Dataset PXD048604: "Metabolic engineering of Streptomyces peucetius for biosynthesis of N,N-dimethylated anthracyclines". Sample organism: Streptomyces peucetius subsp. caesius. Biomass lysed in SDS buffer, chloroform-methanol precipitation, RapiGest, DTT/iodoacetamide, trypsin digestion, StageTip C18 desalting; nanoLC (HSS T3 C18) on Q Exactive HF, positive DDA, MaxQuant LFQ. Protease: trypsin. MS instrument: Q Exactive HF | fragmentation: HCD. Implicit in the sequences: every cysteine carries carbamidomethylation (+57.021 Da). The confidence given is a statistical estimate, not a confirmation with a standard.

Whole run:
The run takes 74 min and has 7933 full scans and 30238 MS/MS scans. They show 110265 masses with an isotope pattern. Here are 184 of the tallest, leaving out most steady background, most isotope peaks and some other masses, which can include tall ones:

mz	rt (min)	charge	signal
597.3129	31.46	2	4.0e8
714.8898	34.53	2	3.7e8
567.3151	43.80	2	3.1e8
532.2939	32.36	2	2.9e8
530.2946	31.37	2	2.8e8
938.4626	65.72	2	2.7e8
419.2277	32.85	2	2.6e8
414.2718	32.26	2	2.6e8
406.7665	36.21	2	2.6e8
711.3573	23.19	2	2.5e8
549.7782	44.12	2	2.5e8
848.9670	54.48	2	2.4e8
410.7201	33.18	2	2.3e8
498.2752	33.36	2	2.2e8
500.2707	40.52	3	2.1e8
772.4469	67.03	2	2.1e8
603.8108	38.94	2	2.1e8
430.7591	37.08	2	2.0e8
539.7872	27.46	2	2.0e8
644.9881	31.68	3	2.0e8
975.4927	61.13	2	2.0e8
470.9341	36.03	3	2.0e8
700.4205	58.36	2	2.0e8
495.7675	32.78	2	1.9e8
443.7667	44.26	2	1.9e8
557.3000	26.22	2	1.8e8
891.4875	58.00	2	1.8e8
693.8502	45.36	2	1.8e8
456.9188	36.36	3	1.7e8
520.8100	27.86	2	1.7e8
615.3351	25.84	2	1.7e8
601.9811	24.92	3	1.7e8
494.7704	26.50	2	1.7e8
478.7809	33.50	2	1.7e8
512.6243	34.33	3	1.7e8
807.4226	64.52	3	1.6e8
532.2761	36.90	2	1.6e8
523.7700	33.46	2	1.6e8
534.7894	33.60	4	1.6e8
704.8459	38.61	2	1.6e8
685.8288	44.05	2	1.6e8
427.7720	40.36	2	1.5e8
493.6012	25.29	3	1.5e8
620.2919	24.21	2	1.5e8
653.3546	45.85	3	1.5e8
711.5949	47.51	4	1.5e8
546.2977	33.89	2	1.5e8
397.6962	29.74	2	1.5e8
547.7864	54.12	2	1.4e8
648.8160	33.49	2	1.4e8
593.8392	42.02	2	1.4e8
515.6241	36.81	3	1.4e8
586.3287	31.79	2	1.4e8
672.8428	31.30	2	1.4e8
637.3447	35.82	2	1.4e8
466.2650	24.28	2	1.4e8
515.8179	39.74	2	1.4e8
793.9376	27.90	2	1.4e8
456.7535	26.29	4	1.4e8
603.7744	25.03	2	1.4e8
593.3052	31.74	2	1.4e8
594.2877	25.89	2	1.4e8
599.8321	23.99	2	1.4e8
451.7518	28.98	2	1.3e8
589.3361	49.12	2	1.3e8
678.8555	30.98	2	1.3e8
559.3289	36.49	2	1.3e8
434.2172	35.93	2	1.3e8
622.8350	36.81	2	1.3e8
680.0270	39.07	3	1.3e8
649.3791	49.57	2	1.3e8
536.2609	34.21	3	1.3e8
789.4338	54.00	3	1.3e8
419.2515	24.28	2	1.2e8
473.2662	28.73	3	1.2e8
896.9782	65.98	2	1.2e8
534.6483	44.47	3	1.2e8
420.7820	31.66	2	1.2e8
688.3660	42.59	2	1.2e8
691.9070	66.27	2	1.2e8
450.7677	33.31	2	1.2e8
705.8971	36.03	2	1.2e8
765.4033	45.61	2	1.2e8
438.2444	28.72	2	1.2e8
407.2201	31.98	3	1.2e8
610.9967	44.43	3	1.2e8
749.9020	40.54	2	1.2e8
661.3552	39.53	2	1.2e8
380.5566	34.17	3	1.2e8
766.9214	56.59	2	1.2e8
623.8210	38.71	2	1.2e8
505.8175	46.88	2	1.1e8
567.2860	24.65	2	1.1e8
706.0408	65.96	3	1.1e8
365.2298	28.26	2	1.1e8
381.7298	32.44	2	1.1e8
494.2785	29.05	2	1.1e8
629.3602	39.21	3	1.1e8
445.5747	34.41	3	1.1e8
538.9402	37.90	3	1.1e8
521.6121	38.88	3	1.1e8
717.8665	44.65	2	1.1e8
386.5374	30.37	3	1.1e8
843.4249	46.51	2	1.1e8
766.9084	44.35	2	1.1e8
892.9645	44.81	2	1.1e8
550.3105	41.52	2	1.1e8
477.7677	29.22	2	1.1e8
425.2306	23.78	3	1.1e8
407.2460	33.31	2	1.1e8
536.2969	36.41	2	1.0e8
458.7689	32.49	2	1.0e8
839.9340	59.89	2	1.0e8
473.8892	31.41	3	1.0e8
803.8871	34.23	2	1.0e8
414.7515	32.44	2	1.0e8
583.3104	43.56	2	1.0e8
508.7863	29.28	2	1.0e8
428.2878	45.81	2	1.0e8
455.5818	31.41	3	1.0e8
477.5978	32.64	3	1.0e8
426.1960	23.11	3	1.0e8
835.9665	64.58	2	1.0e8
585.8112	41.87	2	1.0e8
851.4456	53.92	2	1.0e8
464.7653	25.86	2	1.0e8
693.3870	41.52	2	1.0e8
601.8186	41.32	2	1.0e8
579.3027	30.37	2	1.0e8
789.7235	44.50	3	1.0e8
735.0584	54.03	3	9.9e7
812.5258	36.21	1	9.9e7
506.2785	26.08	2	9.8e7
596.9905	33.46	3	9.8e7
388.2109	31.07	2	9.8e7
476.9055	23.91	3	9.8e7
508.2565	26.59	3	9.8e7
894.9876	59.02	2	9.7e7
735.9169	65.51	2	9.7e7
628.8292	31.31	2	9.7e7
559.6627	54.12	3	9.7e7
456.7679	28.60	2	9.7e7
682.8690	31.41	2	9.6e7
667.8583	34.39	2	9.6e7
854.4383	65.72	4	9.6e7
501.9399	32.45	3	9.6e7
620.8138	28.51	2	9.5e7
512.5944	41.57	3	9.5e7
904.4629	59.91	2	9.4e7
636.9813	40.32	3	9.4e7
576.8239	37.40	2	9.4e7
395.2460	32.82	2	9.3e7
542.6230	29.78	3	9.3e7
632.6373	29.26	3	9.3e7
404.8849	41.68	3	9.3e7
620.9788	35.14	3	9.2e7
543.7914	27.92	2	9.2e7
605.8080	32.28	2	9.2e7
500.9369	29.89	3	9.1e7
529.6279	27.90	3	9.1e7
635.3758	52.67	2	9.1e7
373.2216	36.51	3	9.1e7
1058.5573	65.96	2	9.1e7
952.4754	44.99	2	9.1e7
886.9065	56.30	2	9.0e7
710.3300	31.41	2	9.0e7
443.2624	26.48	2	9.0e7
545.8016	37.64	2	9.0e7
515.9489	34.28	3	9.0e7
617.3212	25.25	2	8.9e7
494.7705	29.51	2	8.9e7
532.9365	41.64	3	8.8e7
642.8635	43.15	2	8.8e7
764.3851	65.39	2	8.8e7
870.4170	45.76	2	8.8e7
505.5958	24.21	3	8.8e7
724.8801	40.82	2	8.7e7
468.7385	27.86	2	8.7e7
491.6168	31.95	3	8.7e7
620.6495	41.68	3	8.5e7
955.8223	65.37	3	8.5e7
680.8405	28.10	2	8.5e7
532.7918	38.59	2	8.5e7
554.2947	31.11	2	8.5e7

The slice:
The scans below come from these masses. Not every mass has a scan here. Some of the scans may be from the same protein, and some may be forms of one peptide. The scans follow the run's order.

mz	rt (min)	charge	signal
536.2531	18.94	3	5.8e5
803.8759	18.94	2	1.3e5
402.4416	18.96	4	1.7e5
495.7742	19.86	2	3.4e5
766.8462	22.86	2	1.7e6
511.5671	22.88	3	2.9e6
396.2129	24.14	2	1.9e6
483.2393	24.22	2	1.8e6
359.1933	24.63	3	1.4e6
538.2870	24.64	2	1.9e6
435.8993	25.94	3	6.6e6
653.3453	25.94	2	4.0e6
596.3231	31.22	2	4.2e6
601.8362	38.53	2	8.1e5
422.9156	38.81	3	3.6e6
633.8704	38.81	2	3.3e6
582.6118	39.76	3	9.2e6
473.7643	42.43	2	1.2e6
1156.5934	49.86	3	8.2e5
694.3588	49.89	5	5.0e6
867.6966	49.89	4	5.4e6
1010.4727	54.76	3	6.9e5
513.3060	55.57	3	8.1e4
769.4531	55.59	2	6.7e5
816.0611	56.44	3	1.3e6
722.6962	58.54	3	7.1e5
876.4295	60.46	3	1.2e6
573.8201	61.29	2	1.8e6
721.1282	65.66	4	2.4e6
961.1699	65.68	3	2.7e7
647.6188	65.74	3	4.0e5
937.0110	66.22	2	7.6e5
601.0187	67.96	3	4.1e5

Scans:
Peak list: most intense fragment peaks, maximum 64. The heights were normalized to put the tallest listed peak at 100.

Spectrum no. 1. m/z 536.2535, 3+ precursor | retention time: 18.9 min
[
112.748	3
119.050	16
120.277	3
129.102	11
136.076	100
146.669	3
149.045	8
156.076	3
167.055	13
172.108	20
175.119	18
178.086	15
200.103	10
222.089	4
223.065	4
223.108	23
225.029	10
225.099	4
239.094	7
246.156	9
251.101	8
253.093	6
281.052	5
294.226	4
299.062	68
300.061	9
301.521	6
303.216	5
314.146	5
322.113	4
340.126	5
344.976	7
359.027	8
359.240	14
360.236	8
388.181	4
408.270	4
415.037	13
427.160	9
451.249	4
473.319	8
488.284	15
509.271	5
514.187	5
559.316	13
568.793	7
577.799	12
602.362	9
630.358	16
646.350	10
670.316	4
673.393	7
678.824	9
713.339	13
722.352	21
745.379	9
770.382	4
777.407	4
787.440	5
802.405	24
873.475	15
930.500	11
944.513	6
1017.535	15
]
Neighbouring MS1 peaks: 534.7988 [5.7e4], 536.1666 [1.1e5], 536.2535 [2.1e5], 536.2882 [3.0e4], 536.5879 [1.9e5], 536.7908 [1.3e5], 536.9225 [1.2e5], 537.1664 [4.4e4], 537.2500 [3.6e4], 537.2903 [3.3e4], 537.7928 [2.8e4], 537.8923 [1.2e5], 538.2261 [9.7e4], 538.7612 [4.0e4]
Suggested sequence: YSSDHSKGDAAELAR
P(correct): 0.99
Fragment assignments:
y1 175.119
y2 246.156
y3 359.240
y4 488.284
y5 559.316
y6 630.358
y7 745.379
y8 802.405
y9 930.500
y10 1017.535
y10++ 509.271
y11++ 577.799
y13++ 678.824
y14++ 722.352
b2 251.101
y11-H2O++ 568.793
y13-NH3++ 670.316
y14-H2O++ 713.339
a2 223.108
int. HS 225.099
int. DH 253.093
int. SDH-H2O 322.113
int. SDH 340.126
int. SKGD 388.181
int. SSDH 427.160
Y immonium 136.076

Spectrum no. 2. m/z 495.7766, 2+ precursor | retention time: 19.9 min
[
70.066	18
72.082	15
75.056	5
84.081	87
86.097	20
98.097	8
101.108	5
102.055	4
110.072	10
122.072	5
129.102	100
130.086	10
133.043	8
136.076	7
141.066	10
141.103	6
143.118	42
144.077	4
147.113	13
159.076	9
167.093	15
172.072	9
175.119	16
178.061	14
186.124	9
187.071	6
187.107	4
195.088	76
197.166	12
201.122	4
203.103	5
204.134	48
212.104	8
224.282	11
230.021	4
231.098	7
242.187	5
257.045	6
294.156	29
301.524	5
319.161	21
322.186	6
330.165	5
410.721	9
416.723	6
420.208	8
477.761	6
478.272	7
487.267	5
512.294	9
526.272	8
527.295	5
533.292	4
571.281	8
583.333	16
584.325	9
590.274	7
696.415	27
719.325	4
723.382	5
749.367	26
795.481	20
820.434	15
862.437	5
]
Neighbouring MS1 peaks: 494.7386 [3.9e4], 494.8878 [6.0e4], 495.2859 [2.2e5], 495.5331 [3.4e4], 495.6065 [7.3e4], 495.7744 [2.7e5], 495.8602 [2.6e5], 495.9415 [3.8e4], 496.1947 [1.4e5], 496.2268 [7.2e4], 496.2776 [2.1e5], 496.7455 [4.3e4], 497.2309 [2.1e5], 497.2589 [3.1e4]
Suggested sequence: KGQGVGGM(+15.99)LK
P(correct): 0.70
Fragment assignments:
y1 147.113
y9 862.437
b2 186.124
b6 527.295
b7 584.325
y1-H2O 129.102
y1-NH3 130.086
y2-H2O 242.187
a1 101.108
p-NH3++ 487.267
V immonium 72.082
K-NH3 immonium 84.081
L/I immonium 86.097

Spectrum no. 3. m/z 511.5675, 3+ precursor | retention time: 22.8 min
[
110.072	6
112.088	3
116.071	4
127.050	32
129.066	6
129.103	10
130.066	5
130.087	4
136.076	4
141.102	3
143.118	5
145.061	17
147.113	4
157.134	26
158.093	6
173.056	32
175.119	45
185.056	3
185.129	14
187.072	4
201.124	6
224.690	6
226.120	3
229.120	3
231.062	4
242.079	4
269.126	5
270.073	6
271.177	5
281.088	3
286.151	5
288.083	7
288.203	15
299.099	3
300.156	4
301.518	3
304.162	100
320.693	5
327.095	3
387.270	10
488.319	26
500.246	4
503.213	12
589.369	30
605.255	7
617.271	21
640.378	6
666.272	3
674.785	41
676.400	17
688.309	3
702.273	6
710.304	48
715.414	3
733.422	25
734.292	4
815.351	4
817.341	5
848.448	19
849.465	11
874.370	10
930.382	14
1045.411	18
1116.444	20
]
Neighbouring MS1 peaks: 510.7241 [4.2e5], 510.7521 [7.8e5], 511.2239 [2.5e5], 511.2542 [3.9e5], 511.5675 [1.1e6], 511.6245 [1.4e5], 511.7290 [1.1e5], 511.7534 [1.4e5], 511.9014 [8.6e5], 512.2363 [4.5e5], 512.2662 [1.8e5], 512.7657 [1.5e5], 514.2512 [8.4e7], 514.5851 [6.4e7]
Suggested sequence: IADLDRDEGEDER
P(correct): 0.99
Fragment assignments:
y1 175.119
y2 304.162
y5 605.255
y6 734.292
y8++ 503.213
y10++ 617.271
y11++ 674.785
y12++ 710.304
b2 185.129
b3 300.156
y1-NH3 158.093
y2-H2O 286.151
y11-NH3++ 666.272
a2 157.134
int. AD 187.072
int. DL-CO 201.124
int. DL 229.120
int. DLDR 500.246
R-NH3 immonium 112.088
Probably mixed in: GDDGSTTVLR (2+), giving b2 173.056, b3 288.083, y2 288.203, y3 387.270, y4 488.319, y5 589.369, y6 676.400, y7 733.422, y8 848.448

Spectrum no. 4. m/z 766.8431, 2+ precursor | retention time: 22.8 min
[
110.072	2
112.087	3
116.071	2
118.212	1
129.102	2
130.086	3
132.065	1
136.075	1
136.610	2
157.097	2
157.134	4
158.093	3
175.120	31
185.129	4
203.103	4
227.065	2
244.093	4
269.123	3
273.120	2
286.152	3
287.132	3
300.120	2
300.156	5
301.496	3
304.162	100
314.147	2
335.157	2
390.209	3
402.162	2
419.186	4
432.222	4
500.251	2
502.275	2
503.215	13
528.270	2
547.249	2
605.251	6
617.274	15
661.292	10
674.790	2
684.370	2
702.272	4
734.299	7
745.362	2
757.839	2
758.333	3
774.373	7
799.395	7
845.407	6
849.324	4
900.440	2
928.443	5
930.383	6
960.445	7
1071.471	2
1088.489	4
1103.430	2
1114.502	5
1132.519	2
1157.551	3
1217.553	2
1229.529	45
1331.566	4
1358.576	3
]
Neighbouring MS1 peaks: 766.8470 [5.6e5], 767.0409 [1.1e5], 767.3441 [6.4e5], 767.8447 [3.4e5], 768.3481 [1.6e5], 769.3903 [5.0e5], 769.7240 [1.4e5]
Same neutral mass as scan 3, in a different charge state and at about the same time. The peaks in common include scan 3's b3, y1, y2, y5, y6, y8++, y10++ and y11++.
Suggested sequence: IADLDRDEGEDER
P(correct): 0.99
Fragment assignments:
y1 175.120
y2 304.162
y3 419.186
y5 605.251
y6 734.299
y7 849.324
y8++ 503.215
y10++ 617.274
y11++ 674.790
b2 185.129
b3 300.156
b5 528.270
b6 684.370
b7 799.395
b8 928.443
b10 1114.502
b11 1229.529
b12 1358.576
y1-NH3 158.093
y2-H2O 286.152
y2-NH3 287.132
y3-NH3 402.162
y9-NH3 1103.430
a2 157.134
a8 900.440
p-H2O++ 757.839
p-NH3++ 758.333
int. DLDR 500.251
R-NH3 immonium 112.087

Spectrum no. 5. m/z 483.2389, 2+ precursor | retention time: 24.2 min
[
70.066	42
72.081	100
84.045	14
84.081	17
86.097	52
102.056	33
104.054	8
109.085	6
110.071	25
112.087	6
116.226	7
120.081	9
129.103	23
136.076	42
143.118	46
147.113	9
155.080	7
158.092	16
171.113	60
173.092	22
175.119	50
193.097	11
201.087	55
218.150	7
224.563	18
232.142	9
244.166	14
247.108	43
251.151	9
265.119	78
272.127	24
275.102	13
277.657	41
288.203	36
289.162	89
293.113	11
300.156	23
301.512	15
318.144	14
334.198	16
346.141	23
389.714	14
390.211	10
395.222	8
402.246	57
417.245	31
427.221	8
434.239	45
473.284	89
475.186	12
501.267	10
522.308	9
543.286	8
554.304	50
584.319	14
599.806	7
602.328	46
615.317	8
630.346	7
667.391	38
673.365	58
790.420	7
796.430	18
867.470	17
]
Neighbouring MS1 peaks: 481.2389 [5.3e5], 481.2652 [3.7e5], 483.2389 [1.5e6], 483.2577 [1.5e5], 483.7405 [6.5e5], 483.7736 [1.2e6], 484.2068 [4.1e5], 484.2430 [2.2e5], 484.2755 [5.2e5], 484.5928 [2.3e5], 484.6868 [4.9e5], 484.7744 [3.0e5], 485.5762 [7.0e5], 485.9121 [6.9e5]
Suggested sequence: EYAEAIGGR
P(correct): 0.99
Fragment assignments:
y1 175.119
y2 232.142
y3 289.162
y4 402.246
y5 473.284
y6 602.328
y7 673.365
b2 293.113
y1-NH3 158.092
y6-H2O 584.319
b2-H2O 275.102
b3-H2O 346.141
b4-H2O 475.186
a1 102.056
a2 265.119
int. AE-CO 173.092
int. AE 201.087
int. AEA 272.127
E-H2O immonium 84.045
L/I immonium 86.097
R-NH3 immonium 112.087
Y immonium 136.076
Probably mixed in: VAELHEIR (2+), giving b2 171.113, y2 288.203, b3 300.156, y3 417.245, y4 554.304, y5 667.391, y6 796.430, y7 867.470

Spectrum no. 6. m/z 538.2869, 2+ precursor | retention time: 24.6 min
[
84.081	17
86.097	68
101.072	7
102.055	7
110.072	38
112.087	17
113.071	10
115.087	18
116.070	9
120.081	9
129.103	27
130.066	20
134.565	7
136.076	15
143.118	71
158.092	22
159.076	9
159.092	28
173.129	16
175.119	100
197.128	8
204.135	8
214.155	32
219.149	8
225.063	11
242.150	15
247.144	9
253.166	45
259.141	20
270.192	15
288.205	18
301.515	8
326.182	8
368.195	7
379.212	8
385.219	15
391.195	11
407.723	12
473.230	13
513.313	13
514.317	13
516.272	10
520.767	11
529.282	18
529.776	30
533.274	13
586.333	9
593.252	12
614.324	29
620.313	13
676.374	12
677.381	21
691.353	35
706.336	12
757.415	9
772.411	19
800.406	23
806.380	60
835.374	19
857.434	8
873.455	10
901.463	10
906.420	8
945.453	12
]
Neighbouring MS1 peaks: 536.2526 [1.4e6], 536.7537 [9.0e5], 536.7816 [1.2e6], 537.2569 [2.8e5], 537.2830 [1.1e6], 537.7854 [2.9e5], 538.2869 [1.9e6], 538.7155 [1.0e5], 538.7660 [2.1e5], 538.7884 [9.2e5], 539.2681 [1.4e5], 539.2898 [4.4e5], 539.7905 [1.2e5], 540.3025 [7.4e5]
Suggested sequence: LRDASAWTR
P(correct): 0.99
Fragment assignments:
y1 175.119
y5 620.313
y6 691.353
y7 806.380
b2 270.192
b3 385.219
b6 614.324
b7 800.406
b8 901.463
y1-NH3 158.092
y2-NH3 259.141
y8-NH3 945.453
y8-NH3++ 473.230
b2-NH3 253.166
b3-NH3 368.195
a6 586.333
a7 772.411
a8 873.455
p-H2O++ 529.282
p-NH3++ 529.776
int. AS 159.076
L/I immonium 86.097
R-NH3 immonium 112.087
W immonium 159.092

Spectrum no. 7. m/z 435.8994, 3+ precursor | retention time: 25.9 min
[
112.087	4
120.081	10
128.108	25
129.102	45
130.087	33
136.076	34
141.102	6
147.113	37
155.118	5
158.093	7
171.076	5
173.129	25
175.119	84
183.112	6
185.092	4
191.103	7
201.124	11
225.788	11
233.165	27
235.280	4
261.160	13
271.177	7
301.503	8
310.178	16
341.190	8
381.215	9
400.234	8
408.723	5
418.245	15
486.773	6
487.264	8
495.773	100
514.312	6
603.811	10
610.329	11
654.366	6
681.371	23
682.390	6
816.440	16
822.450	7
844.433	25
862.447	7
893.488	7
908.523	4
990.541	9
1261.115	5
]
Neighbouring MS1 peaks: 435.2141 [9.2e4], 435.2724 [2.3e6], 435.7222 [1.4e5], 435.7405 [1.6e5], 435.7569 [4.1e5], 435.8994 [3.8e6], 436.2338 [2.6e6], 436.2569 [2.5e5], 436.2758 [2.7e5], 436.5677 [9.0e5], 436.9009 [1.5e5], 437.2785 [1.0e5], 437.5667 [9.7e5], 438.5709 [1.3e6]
Suggested sequence: VTDPAGRVEAYK
P(correct): 0.99
Fragment assignments:
y1 147.113
y2 310.178
y3 381.215
y7 822.450
y8 893.488
y9 990.541
y9++ 495.773
y11++ 603.811
b2 201.124
y1-H2O 129.102
y1-NH3 130.087
y9-H2O++ 486.773
y9-NH3++ 487.264
b2-H2O 183.112
a2 173.129
int. PAGRVE 610.329
R-NH3 immonium 112.087
Y immonium 136.076

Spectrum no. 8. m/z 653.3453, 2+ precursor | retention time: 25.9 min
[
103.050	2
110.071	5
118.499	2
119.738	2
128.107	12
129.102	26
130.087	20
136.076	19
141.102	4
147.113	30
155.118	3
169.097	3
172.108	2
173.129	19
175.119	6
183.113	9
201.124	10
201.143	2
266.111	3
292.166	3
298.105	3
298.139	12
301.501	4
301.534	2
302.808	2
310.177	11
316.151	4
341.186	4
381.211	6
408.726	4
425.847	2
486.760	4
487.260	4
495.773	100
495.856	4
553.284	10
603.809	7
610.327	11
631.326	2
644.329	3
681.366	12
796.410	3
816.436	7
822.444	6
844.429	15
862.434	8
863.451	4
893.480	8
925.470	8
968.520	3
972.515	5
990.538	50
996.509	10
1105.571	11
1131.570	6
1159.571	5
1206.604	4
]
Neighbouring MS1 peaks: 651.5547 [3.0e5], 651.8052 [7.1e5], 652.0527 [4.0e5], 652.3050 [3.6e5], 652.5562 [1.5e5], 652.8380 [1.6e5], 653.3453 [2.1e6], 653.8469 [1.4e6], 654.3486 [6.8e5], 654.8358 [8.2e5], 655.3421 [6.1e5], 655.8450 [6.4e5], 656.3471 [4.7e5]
The same neutral mass as scan 7, at another charge and at about the same time. Recurring here: scan 7's y1, y2, y3, y7, y8, y9, y9++ and y11++.
Suggested sequence: VTDPAGRVEAYK
P(correct): 0.99
Fragment assignments:
y1 147.113
y2 310.177
y3 381.211
y7 822.444
y8 893.480
y9 990.538
y9++ 495.773
y10 1105.571
y10++ 553.284
y11 1206.604
y11++ 603.809
b2 201.124
b3 316.151
b9 925.470
b10 996.509
b11 1159.571
y1-H2O 129.102
y1-NH3 130.087
y2-H2O 292.166
y9-H2O 972.515
y9-H2O++ 486.760
y9-NH3++ 487.260
b2-H2O 183.113
b3-H2O 298.139
a2 173.129
a10 968.520
p-H2O++ 644.329
int. PA-CO 141.102
int. PA 169.097
int. PAGRVE 610.327
Y immonium 136.076

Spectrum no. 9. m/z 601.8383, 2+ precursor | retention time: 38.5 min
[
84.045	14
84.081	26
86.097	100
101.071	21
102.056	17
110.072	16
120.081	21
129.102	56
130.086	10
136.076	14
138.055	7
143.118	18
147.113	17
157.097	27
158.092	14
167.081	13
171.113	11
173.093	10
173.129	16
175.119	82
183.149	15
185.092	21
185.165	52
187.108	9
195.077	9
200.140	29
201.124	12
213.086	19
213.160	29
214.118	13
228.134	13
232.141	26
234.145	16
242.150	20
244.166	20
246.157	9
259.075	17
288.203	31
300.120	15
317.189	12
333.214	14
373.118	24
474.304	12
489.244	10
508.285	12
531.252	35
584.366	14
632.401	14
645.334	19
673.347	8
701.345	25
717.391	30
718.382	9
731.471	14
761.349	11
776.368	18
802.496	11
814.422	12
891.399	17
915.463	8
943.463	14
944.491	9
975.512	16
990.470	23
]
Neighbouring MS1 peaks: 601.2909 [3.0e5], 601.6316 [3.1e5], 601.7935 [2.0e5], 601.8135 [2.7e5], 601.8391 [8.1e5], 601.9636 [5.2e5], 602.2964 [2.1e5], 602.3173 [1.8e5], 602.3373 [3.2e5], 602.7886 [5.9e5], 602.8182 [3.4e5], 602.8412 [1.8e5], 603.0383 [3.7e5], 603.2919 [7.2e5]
Suggested sequence: SPDTAVSIVVSK
P(correct): 0.50
Other contenders: SPDTAVSLVVSK (prob. 0.50)
Fragment assignments (first sequence):
y1 147.113
y2 234.145
y3 333.214
y6 632.401
y7 731.471
y8 802.496
b2 185.092
b3 300.120
y1-H2O 129.102
y1-NH3 130.086
b2-H2O 167.081
a2 157.097
K-NH3 immonium 84.081
L/I immonium 86.097

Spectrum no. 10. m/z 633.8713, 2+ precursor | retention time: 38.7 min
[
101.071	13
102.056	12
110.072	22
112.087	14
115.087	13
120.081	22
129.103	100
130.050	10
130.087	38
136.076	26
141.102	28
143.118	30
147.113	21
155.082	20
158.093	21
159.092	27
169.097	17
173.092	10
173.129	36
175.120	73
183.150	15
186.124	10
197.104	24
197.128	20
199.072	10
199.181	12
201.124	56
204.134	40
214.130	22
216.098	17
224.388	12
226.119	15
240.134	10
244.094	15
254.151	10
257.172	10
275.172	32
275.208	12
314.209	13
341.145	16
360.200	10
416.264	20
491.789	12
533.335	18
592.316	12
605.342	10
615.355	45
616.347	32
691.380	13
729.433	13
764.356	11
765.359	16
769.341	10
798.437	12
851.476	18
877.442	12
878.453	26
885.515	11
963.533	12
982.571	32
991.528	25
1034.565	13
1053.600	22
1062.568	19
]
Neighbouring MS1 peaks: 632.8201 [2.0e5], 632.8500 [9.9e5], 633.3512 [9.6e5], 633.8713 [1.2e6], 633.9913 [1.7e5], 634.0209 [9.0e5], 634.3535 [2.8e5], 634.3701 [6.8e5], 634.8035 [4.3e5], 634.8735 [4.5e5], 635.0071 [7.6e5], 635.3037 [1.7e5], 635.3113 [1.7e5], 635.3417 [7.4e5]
Suggested sequence: GRAPGVIAEALGR
P(correct): 0.99
Fragment assignments:
y1 175.120
y4 416.264
y6 616.347
y7 729.433
y9 885.515
y10 982.571
y10++ 491.789
y11 1053.600
b2 214.130
b9 851.476
y1-NH3 158.093
b2-NH3 197.104
a3 257.172
int. APG 226.119
int. PGV 254.151
E immonium 102.056
R-NH3 immonium 112.087

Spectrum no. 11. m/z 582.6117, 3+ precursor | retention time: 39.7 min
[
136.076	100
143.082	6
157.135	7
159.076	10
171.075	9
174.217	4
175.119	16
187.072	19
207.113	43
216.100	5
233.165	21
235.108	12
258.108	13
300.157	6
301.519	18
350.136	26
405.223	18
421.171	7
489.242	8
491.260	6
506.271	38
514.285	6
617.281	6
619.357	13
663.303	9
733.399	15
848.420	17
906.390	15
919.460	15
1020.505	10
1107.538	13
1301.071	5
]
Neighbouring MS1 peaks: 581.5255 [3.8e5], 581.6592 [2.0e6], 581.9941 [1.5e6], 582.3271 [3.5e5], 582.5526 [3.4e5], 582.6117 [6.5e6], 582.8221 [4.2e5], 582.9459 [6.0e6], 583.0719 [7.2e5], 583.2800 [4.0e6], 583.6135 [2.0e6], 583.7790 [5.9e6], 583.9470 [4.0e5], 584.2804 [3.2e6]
Suggested sequence: none found

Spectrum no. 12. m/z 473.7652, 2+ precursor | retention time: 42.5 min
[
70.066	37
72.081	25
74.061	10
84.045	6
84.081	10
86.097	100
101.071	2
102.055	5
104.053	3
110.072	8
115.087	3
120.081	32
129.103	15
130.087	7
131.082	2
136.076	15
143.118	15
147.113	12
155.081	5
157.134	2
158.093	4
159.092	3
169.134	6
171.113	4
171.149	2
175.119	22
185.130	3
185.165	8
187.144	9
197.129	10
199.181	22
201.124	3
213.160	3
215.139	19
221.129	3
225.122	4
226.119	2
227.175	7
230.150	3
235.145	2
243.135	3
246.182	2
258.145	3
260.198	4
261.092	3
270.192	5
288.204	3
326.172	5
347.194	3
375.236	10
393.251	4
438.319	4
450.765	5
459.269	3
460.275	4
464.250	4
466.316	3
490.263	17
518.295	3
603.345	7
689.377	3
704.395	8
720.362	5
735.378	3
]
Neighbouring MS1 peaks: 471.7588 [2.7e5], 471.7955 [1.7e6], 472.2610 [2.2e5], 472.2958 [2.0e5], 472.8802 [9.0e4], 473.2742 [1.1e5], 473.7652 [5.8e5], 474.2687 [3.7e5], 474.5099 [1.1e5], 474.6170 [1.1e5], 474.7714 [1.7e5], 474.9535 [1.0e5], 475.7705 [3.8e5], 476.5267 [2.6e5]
Suggested sequence: ELTLDSLR
P(correct): 0.90
Fragment assignments:
y1 175.119
y2 288.204
y3 375.236
y4 490.263
y5 603.345
y6 704.395
b2 243.135
y1-NH3 158.093
y2-H2O 270.192
b2-H2O 225.122
b3-H2O 326.172
a1 102.055
a2 215.139
T immonium 74.061
E-H2O immonium 84.045
L/I immonium 86.097

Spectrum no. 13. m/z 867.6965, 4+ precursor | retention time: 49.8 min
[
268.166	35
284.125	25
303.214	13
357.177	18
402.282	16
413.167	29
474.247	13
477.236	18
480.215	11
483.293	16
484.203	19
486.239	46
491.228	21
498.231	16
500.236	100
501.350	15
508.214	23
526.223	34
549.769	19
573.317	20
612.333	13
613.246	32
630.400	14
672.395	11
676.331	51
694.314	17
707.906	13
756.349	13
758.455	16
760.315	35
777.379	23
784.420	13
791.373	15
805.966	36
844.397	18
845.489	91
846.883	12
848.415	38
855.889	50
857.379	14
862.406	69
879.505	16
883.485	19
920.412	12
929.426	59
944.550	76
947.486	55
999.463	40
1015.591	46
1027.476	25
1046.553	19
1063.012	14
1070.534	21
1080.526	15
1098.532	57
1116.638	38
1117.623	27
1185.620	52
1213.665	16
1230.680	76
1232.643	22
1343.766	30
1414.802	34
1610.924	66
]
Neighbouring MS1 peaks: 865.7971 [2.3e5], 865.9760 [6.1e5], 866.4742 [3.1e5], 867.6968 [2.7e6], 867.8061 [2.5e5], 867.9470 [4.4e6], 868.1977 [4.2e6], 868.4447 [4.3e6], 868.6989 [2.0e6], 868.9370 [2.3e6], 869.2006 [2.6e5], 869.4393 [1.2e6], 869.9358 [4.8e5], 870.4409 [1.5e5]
Suggested sequence: EATSHPAPAHVPDAEAEFPVAINTAVSQEVVKR
P(correct): 0.99
Fragment assignments:
y2 303.214
y3 402.282
y4 501.350
y5 630.400
y6 758.455
y7 845.489
y8 944.550
y9 1015.591
y10 1116.638
y11 1230.680
y12 1343.766
y12++ 672.395
y13 1414.802
y13++ 707.906
y15 1610.924
y15++ 805.966
y16++ 879.505
y22++ 1185.620
b5 526.223
b7 694.314
b8 791.373
b9 862.406
b10 999.463
b10++ 500.236
b11 1098.532
b11++ 549.769
b17++ 855.889
b18++ 929.426
b20++ 1027.476
b21++ 1063.012
y11-NH3 1213.665
b3-H2O 284.125
b5-H2O 508.214
b9-H2O 844.397
b10-H2O++ 491.228
b11-H2O 1080.526
b17-H2O++ 846.883
b18-H2O++ 920.412
a5 498.231
a11 1070.534
int. PVA 268.166
int. PDAE 413.167
int. PAPAH 474.247
int. PDAEA 484.203
int. PAPAHV 573.317
int. PDAEAE 613.246
Probably mixed in: LNEFDAVVATPDLM(+15.99)GK (2+), giving b3 357.177, y6 676.331, y7 777.379, y8 848.415, y9 947.486, y10 1046.553

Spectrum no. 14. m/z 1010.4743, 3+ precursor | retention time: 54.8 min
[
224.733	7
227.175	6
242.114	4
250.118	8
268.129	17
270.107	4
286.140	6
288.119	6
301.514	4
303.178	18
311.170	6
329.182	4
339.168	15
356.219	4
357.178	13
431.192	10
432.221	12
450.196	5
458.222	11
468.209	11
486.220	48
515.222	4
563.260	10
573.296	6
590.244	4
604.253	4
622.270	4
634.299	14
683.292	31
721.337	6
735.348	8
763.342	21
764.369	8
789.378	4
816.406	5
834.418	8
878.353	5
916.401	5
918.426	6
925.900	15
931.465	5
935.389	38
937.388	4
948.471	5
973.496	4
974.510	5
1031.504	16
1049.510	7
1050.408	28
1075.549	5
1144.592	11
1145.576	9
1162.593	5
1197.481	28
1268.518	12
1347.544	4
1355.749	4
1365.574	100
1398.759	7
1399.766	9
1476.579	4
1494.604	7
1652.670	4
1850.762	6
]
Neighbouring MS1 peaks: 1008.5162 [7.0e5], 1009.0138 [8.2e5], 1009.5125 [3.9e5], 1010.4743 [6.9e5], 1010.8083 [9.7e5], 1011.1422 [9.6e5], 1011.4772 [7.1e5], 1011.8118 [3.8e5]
Suggested sequence: LLETDYVNTIP(+15.99)TSAEPAFDGDEAMEQR as its M+1 isotope
P(correct): 0.90
Fragment assignments:
y2 303.178
y3 432.221
y4 563.260
y5 634.299
y6 763.342
y7 878.353
y8 935.389
y9 1050.408
y10 1197.481
y11 1268.518
y12 1365.574
y12++ 683.292
y13 1494.604
y15 1652.670
b2 227.175
b3 356.219
b6 735.348
b7 834.418
b8 948.471
b9 1049.510
b10 1162.593
y10-H2O++ 590.244
y12-H2O 1347.544
y13-H2O 1476.579
b7-H2O 816.406
b9-H2O 1031.504
b10-H2O 1144.592
b10-NH3 1145.576
int. SAE-H2O 270.107
int. SAE 288.119
int. NTI-H2O 311.170
int. NTI 329.182
int. PAFD 431.192

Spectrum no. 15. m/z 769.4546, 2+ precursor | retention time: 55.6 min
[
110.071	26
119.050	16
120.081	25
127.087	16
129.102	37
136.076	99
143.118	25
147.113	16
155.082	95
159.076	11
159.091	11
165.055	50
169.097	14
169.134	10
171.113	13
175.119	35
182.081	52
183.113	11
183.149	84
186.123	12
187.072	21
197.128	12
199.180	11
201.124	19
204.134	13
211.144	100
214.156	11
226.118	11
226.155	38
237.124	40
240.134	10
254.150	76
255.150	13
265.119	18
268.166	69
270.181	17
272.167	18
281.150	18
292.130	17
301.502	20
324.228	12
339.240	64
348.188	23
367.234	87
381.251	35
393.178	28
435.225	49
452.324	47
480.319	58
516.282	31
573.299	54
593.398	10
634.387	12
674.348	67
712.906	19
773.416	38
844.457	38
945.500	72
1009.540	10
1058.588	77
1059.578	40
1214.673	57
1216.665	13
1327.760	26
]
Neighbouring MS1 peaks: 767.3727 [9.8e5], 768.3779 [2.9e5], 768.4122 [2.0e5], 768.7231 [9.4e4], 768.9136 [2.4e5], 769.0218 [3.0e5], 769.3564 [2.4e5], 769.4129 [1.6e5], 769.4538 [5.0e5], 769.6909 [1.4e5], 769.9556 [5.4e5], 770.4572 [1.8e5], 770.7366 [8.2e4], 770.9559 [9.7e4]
Suggested sequence: IPLGVLTAVTGPAGSGK
P(correct): 0.99
Fragment assignments:
y1 147.113
y2 204.134
y4 348.188
y6 516.282
y7 573.299
y8 674.348
y9 773.416
y10 844.457
y11 945.500
y12 1058.588
y14 1214.673
y15 1327.760
y16++ 712.906
b2 211.144
b3 324.228
b4 381.251
b5 480.319
b6 593.398
y1-H2O 129.102
y2-H2O 186.123
a2 183.149
a5 452.324
int. GPA 226.118
int. PLG 268.166
int. LGV 270.181
int. PLGV 367.234

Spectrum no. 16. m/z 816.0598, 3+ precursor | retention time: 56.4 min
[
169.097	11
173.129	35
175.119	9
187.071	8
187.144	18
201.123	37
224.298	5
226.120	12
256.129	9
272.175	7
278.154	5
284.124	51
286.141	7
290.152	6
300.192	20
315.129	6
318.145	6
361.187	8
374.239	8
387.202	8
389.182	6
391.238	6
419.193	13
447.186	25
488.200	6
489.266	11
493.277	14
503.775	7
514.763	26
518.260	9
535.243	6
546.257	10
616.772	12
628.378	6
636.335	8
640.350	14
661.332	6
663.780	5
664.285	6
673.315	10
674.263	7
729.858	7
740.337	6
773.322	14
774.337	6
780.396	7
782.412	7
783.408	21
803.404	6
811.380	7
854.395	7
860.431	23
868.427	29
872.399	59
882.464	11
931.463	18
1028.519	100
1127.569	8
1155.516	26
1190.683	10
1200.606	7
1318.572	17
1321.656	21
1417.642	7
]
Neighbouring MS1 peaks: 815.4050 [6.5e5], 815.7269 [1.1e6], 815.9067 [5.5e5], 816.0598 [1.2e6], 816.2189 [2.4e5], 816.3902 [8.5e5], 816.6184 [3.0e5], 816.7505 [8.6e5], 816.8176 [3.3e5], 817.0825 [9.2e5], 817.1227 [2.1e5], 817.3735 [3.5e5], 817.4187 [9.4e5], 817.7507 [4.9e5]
Suggested sequence: KDEDGEVVPGEYVPAGYFGFAAK as its M+1 isotope
P(correct): 0.99
Fragment assignments:
y5 493.277
y6 640.350
y7 803.404
y8 860.431
y9 931.463
y10 1028.519
y10++ 514.763
y11 1127.569
b4 488.200
b6 674.263
b7 773.322
b8 872.399
b11 1155.516
b12 1318.572
b13 1417.642
y2-NH3 201.123
y14-H2O++ 729.858
b2-H2O 226.120
b8-H2O 854.395
int. PA 169.097
int. GE 187.071
int. PGE 284.124
int. GEV 286.141
int. FAA 290.152
int. PAGY 389.182
int. PGEY 447.186
int. PGEYV 546.257

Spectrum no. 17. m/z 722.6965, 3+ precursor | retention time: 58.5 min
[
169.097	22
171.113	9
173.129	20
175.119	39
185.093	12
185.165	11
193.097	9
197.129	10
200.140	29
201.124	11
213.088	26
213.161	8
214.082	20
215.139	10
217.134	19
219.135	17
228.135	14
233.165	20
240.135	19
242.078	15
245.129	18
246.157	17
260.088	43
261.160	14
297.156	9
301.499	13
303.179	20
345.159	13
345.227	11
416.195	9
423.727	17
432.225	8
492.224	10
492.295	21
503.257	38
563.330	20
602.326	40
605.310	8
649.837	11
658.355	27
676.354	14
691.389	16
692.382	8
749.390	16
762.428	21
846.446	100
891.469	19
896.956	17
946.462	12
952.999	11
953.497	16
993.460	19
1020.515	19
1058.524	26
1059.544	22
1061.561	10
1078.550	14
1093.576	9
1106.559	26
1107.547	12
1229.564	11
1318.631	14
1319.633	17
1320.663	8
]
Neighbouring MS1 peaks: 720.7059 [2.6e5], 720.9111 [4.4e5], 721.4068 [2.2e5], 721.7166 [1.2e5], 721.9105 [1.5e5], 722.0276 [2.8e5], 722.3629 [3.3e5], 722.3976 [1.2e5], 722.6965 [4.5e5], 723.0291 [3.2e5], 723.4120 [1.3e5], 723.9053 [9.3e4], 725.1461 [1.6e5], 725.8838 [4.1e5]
Suggested sequence: FICALAPAATEEEAQAFVAR as its M+1 isotope
P(correct): 0.99
Fragment assignments:
y1 175.119
y2 246.157
y3 345.227
y4 492.295
y5 563.330
y6 691.389
y7 762.428
y8 891.469
y9 1020.515
b2 261.160
b4 492.224
b5 605.310
b6 676.354
a2 233.165
int. APA 240.135
int. ICA 345.159
int. CALA 416.195

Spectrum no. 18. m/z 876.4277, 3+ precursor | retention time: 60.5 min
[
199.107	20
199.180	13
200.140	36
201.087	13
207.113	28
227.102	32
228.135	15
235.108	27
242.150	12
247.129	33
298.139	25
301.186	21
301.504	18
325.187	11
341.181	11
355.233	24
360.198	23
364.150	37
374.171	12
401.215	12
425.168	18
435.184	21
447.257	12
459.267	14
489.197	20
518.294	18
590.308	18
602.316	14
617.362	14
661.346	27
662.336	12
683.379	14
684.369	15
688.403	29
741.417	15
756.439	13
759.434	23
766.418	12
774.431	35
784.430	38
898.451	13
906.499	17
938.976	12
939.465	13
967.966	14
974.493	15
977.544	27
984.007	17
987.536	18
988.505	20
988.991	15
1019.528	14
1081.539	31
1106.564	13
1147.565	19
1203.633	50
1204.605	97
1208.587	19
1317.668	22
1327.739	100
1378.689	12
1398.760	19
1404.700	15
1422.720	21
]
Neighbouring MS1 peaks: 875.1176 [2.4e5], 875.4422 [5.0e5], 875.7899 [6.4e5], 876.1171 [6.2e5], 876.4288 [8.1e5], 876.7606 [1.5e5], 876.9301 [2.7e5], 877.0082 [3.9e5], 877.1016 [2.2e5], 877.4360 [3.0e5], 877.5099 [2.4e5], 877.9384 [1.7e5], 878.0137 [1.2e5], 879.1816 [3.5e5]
Suggested sequence: unknown
Some peaks fit a peptide that may have been co-isolated: ARDLINTPPNDLTPEAFAAVATAAGK (3+), giving y5 447.257, y6 518.294, y7 617.362, b6 683.379, y8 688.403, y9 759.434, b7 784.430, y10 906.499, y11 977.544, y13 1203.633

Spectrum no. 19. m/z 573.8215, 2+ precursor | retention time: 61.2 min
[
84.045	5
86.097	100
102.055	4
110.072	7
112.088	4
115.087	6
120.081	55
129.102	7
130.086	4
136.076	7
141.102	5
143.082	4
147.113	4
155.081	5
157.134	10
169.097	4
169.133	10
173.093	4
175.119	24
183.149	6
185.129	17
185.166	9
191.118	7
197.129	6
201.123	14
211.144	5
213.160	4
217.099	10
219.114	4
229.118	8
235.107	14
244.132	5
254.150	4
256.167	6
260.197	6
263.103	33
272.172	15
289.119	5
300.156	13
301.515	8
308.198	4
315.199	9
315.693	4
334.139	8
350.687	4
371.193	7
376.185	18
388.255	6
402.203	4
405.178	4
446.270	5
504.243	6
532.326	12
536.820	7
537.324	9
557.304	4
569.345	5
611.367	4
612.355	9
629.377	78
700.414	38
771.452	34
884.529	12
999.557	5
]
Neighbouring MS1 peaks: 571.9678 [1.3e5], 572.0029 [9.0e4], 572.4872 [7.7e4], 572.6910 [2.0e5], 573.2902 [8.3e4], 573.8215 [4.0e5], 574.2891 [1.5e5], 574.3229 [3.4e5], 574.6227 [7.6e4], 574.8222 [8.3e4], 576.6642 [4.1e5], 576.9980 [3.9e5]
Suggested sequence: FDLAAPPLFR
P(correct): 0.99
Fragment assignments:
y1 175.119
y4 532.326
y5 629.377
y6 700.414
y7 771.452
y8 884.529
y9 999.557
b2 263.103
b3 376.185
y5-NH3 612.355
a2 235.107
int. AA-CO 115.087
int. AP-CO 141.102
int. AA 143.082
int. LA-CO 157.134
int. AP 169.097
int. PL-CO 183.149
int. LA 185.129
int. DL-CO 201.123
int. PL 211.144
int. DL 229.118
int. LAA 256.167
int. DLA 300.156
int. PPL 308.198
int. DLAA 371.193
L/I immonium 86.097
R-NH3 immonium 112.088
F immonium 120.081

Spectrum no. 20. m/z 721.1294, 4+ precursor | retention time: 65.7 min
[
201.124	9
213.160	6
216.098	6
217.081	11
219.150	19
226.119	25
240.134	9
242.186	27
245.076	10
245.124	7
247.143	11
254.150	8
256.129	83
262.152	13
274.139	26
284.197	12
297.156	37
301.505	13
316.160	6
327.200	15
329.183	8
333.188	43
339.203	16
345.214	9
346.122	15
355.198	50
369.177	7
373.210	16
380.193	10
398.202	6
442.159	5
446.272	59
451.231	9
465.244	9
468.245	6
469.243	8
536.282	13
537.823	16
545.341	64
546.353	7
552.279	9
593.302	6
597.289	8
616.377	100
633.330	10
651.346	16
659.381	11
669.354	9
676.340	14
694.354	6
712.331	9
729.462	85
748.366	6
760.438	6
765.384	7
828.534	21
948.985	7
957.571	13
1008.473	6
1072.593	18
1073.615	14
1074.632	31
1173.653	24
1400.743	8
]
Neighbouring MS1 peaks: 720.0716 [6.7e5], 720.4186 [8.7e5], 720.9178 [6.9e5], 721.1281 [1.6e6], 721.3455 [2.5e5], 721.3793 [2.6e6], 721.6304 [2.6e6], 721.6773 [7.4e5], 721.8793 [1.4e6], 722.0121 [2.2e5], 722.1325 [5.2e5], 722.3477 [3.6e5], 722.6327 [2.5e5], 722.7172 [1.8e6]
Suggested sequence: TATVPQAPAAGTAQDTGGLTDEVIAVLASR
P(correct): 0.90
Fragment assignments:
y2 262.152
y3 333.188
y4 446.272
y5 545.341
y6 616.377
y7 729.462
y8 828.534
y9 957.571
y10 1072.593
y11 1173.653
b3 274.139
b4 373.210
b7 669.354
y2-NH3 245.124
y3-NH3 316.160
b3-H2O 256.129
b4-H2O 355.198
b7-H2O 651.346
a4 345.214
int. TV 201.124
int. VI 213.160
int. TGG 216.098
int. DT 217.081
int. PQ 226.119
int. APA 240.134
int. DE 245.076
int. VIA 284.197
int. PQA 297.156
int. TGGL 329.183
int. TDE 346.122
int. PAAGT 398.202
int. PQAPA 465.244
int. PAAGTA 469.243
int. PQAPAA 536.282

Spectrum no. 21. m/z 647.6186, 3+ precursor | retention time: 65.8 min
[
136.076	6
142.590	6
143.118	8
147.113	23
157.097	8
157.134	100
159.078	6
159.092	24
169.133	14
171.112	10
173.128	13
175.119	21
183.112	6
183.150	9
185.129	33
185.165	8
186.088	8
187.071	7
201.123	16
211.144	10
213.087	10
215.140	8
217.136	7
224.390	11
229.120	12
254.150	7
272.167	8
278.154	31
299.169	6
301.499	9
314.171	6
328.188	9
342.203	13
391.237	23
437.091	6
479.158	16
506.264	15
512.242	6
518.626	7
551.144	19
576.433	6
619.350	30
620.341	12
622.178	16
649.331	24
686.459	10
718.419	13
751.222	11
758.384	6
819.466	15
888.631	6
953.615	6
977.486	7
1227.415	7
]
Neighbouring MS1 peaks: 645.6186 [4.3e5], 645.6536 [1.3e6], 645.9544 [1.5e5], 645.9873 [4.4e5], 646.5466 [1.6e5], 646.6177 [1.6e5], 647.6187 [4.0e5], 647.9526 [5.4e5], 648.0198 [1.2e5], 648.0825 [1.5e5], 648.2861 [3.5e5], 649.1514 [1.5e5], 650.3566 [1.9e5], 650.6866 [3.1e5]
Suggested sequence: no peptide assigned

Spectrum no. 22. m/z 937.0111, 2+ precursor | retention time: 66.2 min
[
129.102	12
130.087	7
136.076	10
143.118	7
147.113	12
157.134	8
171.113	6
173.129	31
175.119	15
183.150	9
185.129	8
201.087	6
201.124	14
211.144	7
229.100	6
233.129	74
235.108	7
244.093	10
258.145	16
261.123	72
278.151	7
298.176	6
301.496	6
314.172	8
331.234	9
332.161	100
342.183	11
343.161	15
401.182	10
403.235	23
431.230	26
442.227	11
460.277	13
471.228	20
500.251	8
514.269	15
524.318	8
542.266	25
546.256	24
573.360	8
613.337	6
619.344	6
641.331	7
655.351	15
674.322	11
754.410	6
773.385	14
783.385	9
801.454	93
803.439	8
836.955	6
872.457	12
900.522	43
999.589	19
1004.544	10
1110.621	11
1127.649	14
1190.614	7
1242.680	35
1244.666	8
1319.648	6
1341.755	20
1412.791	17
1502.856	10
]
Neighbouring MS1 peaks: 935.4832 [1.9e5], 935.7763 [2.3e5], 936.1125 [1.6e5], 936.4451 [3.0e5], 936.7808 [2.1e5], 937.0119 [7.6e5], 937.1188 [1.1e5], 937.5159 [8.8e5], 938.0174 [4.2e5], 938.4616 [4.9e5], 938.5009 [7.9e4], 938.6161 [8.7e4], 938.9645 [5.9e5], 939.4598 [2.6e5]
Suggested sequence: SIPYAVDQVVPMLEAIK
P(correct): 0.99
Fragment assignments:
y1 147.113
y3 331.234
y4 460.277
y5 573.360
y7 801.454
y8 900.522
y9 999.589
y10 1127.649
y11 1242.680
y12 1341.755
y13 1412.791
y15++ 836.955
b2 201.124
b3 298.176
y1-H2O 129.102
y1-NH3 130.087
y10-NH3 1110.621
b5-H2O 514.269
b6-H2O 613.337
a2 173.129
int. LEA 314.172
int. PYA 332.161
int. PML 342.183
int. VDQ 343.161
int. PYAV 431.230
int. VDQV 442.227
int. PMLE 471.228
int. PMLEA 542.266
int. PYAVD 546.256
int. PMLEAI 655.351
Y immonium 136.076

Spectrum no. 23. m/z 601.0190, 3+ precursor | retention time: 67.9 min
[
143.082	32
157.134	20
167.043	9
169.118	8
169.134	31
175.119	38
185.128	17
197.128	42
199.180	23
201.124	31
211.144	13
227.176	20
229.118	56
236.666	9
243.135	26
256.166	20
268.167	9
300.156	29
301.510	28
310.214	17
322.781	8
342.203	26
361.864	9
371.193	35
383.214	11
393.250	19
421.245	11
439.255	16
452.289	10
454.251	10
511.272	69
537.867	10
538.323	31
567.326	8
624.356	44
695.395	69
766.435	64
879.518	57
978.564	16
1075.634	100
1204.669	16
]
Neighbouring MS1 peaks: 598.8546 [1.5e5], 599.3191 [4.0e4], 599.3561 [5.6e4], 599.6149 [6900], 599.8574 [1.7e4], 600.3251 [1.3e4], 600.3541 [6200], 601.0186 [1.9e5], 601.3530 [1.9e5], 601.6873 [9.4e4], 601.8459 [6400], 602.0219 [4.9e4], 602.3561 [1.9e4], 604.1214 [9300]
Suggested sequence: AALDILEPVLAALGAAHR
P(correct): 0.99
Fragment assignments:
y1 175.119
y3 383.214
y4 454.251
y5 511.272
y6 624.356
y7 695.395
y8 766.435
y9 879.518
y11 1075.634
y11++ 538.323
y12 1204.669
b2 143.082
b3 256.166
b4 371.193
int. AL-CO 157.134
int. PV-CO 169.134
int. AL 185.128
int. PV 197.128
int. IL-CO 199.180
int. LD-CO 201.124
int. IL 227.176
int. LD 229.118
int. LE 243.135
int. ALD 300.156
int. PVL 310.214
int. LDI 342.203
int. LEPV 439.255
int. PVLAA 452.289

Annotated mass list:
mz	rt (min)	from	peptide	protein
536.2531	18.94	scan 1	YSSDHSKGDAAELAR	-
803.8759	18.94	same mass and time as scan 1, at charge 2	YSSDHSKGDAAELAR	-
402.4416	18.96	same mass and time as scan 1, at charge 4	YSSDHSKGDAAELAR	-
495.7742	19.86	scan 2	KGQGVGGM(+15.99)LK (uncertain)	-
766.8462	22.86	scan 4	IADLDRDEGEDER	-
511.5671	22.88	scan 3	IADLDRDEGEDER	-
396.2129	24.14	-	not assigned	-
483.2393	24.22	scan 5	EYAEAIGGR	-
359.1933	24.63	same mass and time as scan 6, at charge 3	LRDASAWTR	-
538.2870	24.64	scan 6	LRDASAWTR	-
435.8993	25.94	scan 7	VTDPAGRVEAYK	-
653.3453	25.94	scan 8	VTDPAGRVEAYK	-
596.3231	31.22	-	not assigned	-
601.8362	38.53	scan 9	SPDTAVSIVVSK (I or L uncertain)	pknB
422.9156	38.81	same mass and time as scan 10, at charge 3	GRAPGVIAEALGR	-
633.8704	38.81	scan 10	GRAPGVIAEALGR	-
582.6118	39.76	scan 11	not assigned	-
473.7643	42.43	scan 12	ELTLDSLR	-
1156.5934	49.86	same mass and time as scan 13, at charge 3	EATSHPAPAHVPDAEAEFPVAINTAVSQEVVKR	-
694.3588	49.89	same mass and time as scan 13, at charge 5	EATSHPAPAHVPDAEAEFPVAINTAVSQEVVKR	-
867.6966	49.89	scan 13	EATSHPAPAHVPDAEAEFPVAINTAVSQEVVKR	-
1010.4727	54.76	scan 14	LLETDYVNTIP(+15.99)TSAEPAFDGDEAMEQR as its M+1 isotope	-
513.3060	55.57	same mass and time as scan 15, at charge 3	IPLGVLTAVTGPAGSGK	drrC
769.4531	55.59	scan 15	IPLGVLTAVTGPAGSGK	drrC
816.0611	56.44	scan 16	KDEDGEVVPGEYVPAGYFGFAAK as its M+1 isotope	-
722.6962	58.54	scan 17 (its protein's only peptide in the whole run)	FICALAPAATEEEAQAFVAR as its M+1 isotope	YigZ family protein (A0ABY6I4T6) (rests on one peptide)
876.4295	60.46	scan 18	not assigned	-
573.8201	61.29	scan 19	FDLAAPPLFR	-
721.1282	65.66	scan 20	TATVPQAPAAGTAQDTGGLTDEVIAVLASR	-
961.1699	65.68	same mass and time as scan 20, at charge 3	TATVPQAPAAGTAQDTGGLTDEVIAVLASR	-
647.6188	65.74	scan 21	not assigned	-
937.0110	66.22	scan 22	SIPYAVDQVVPMLEAIK	-
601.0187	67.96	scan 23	AALDILEPVLAALGAAHR	pknB

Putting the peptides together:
- Scans 9 and 23: 2 peptides of non-specific serine/threonine protein kinase (pknB, A0ABY6I3U2). These scans cover residues 117-134 and 505-516 of its 649 residues.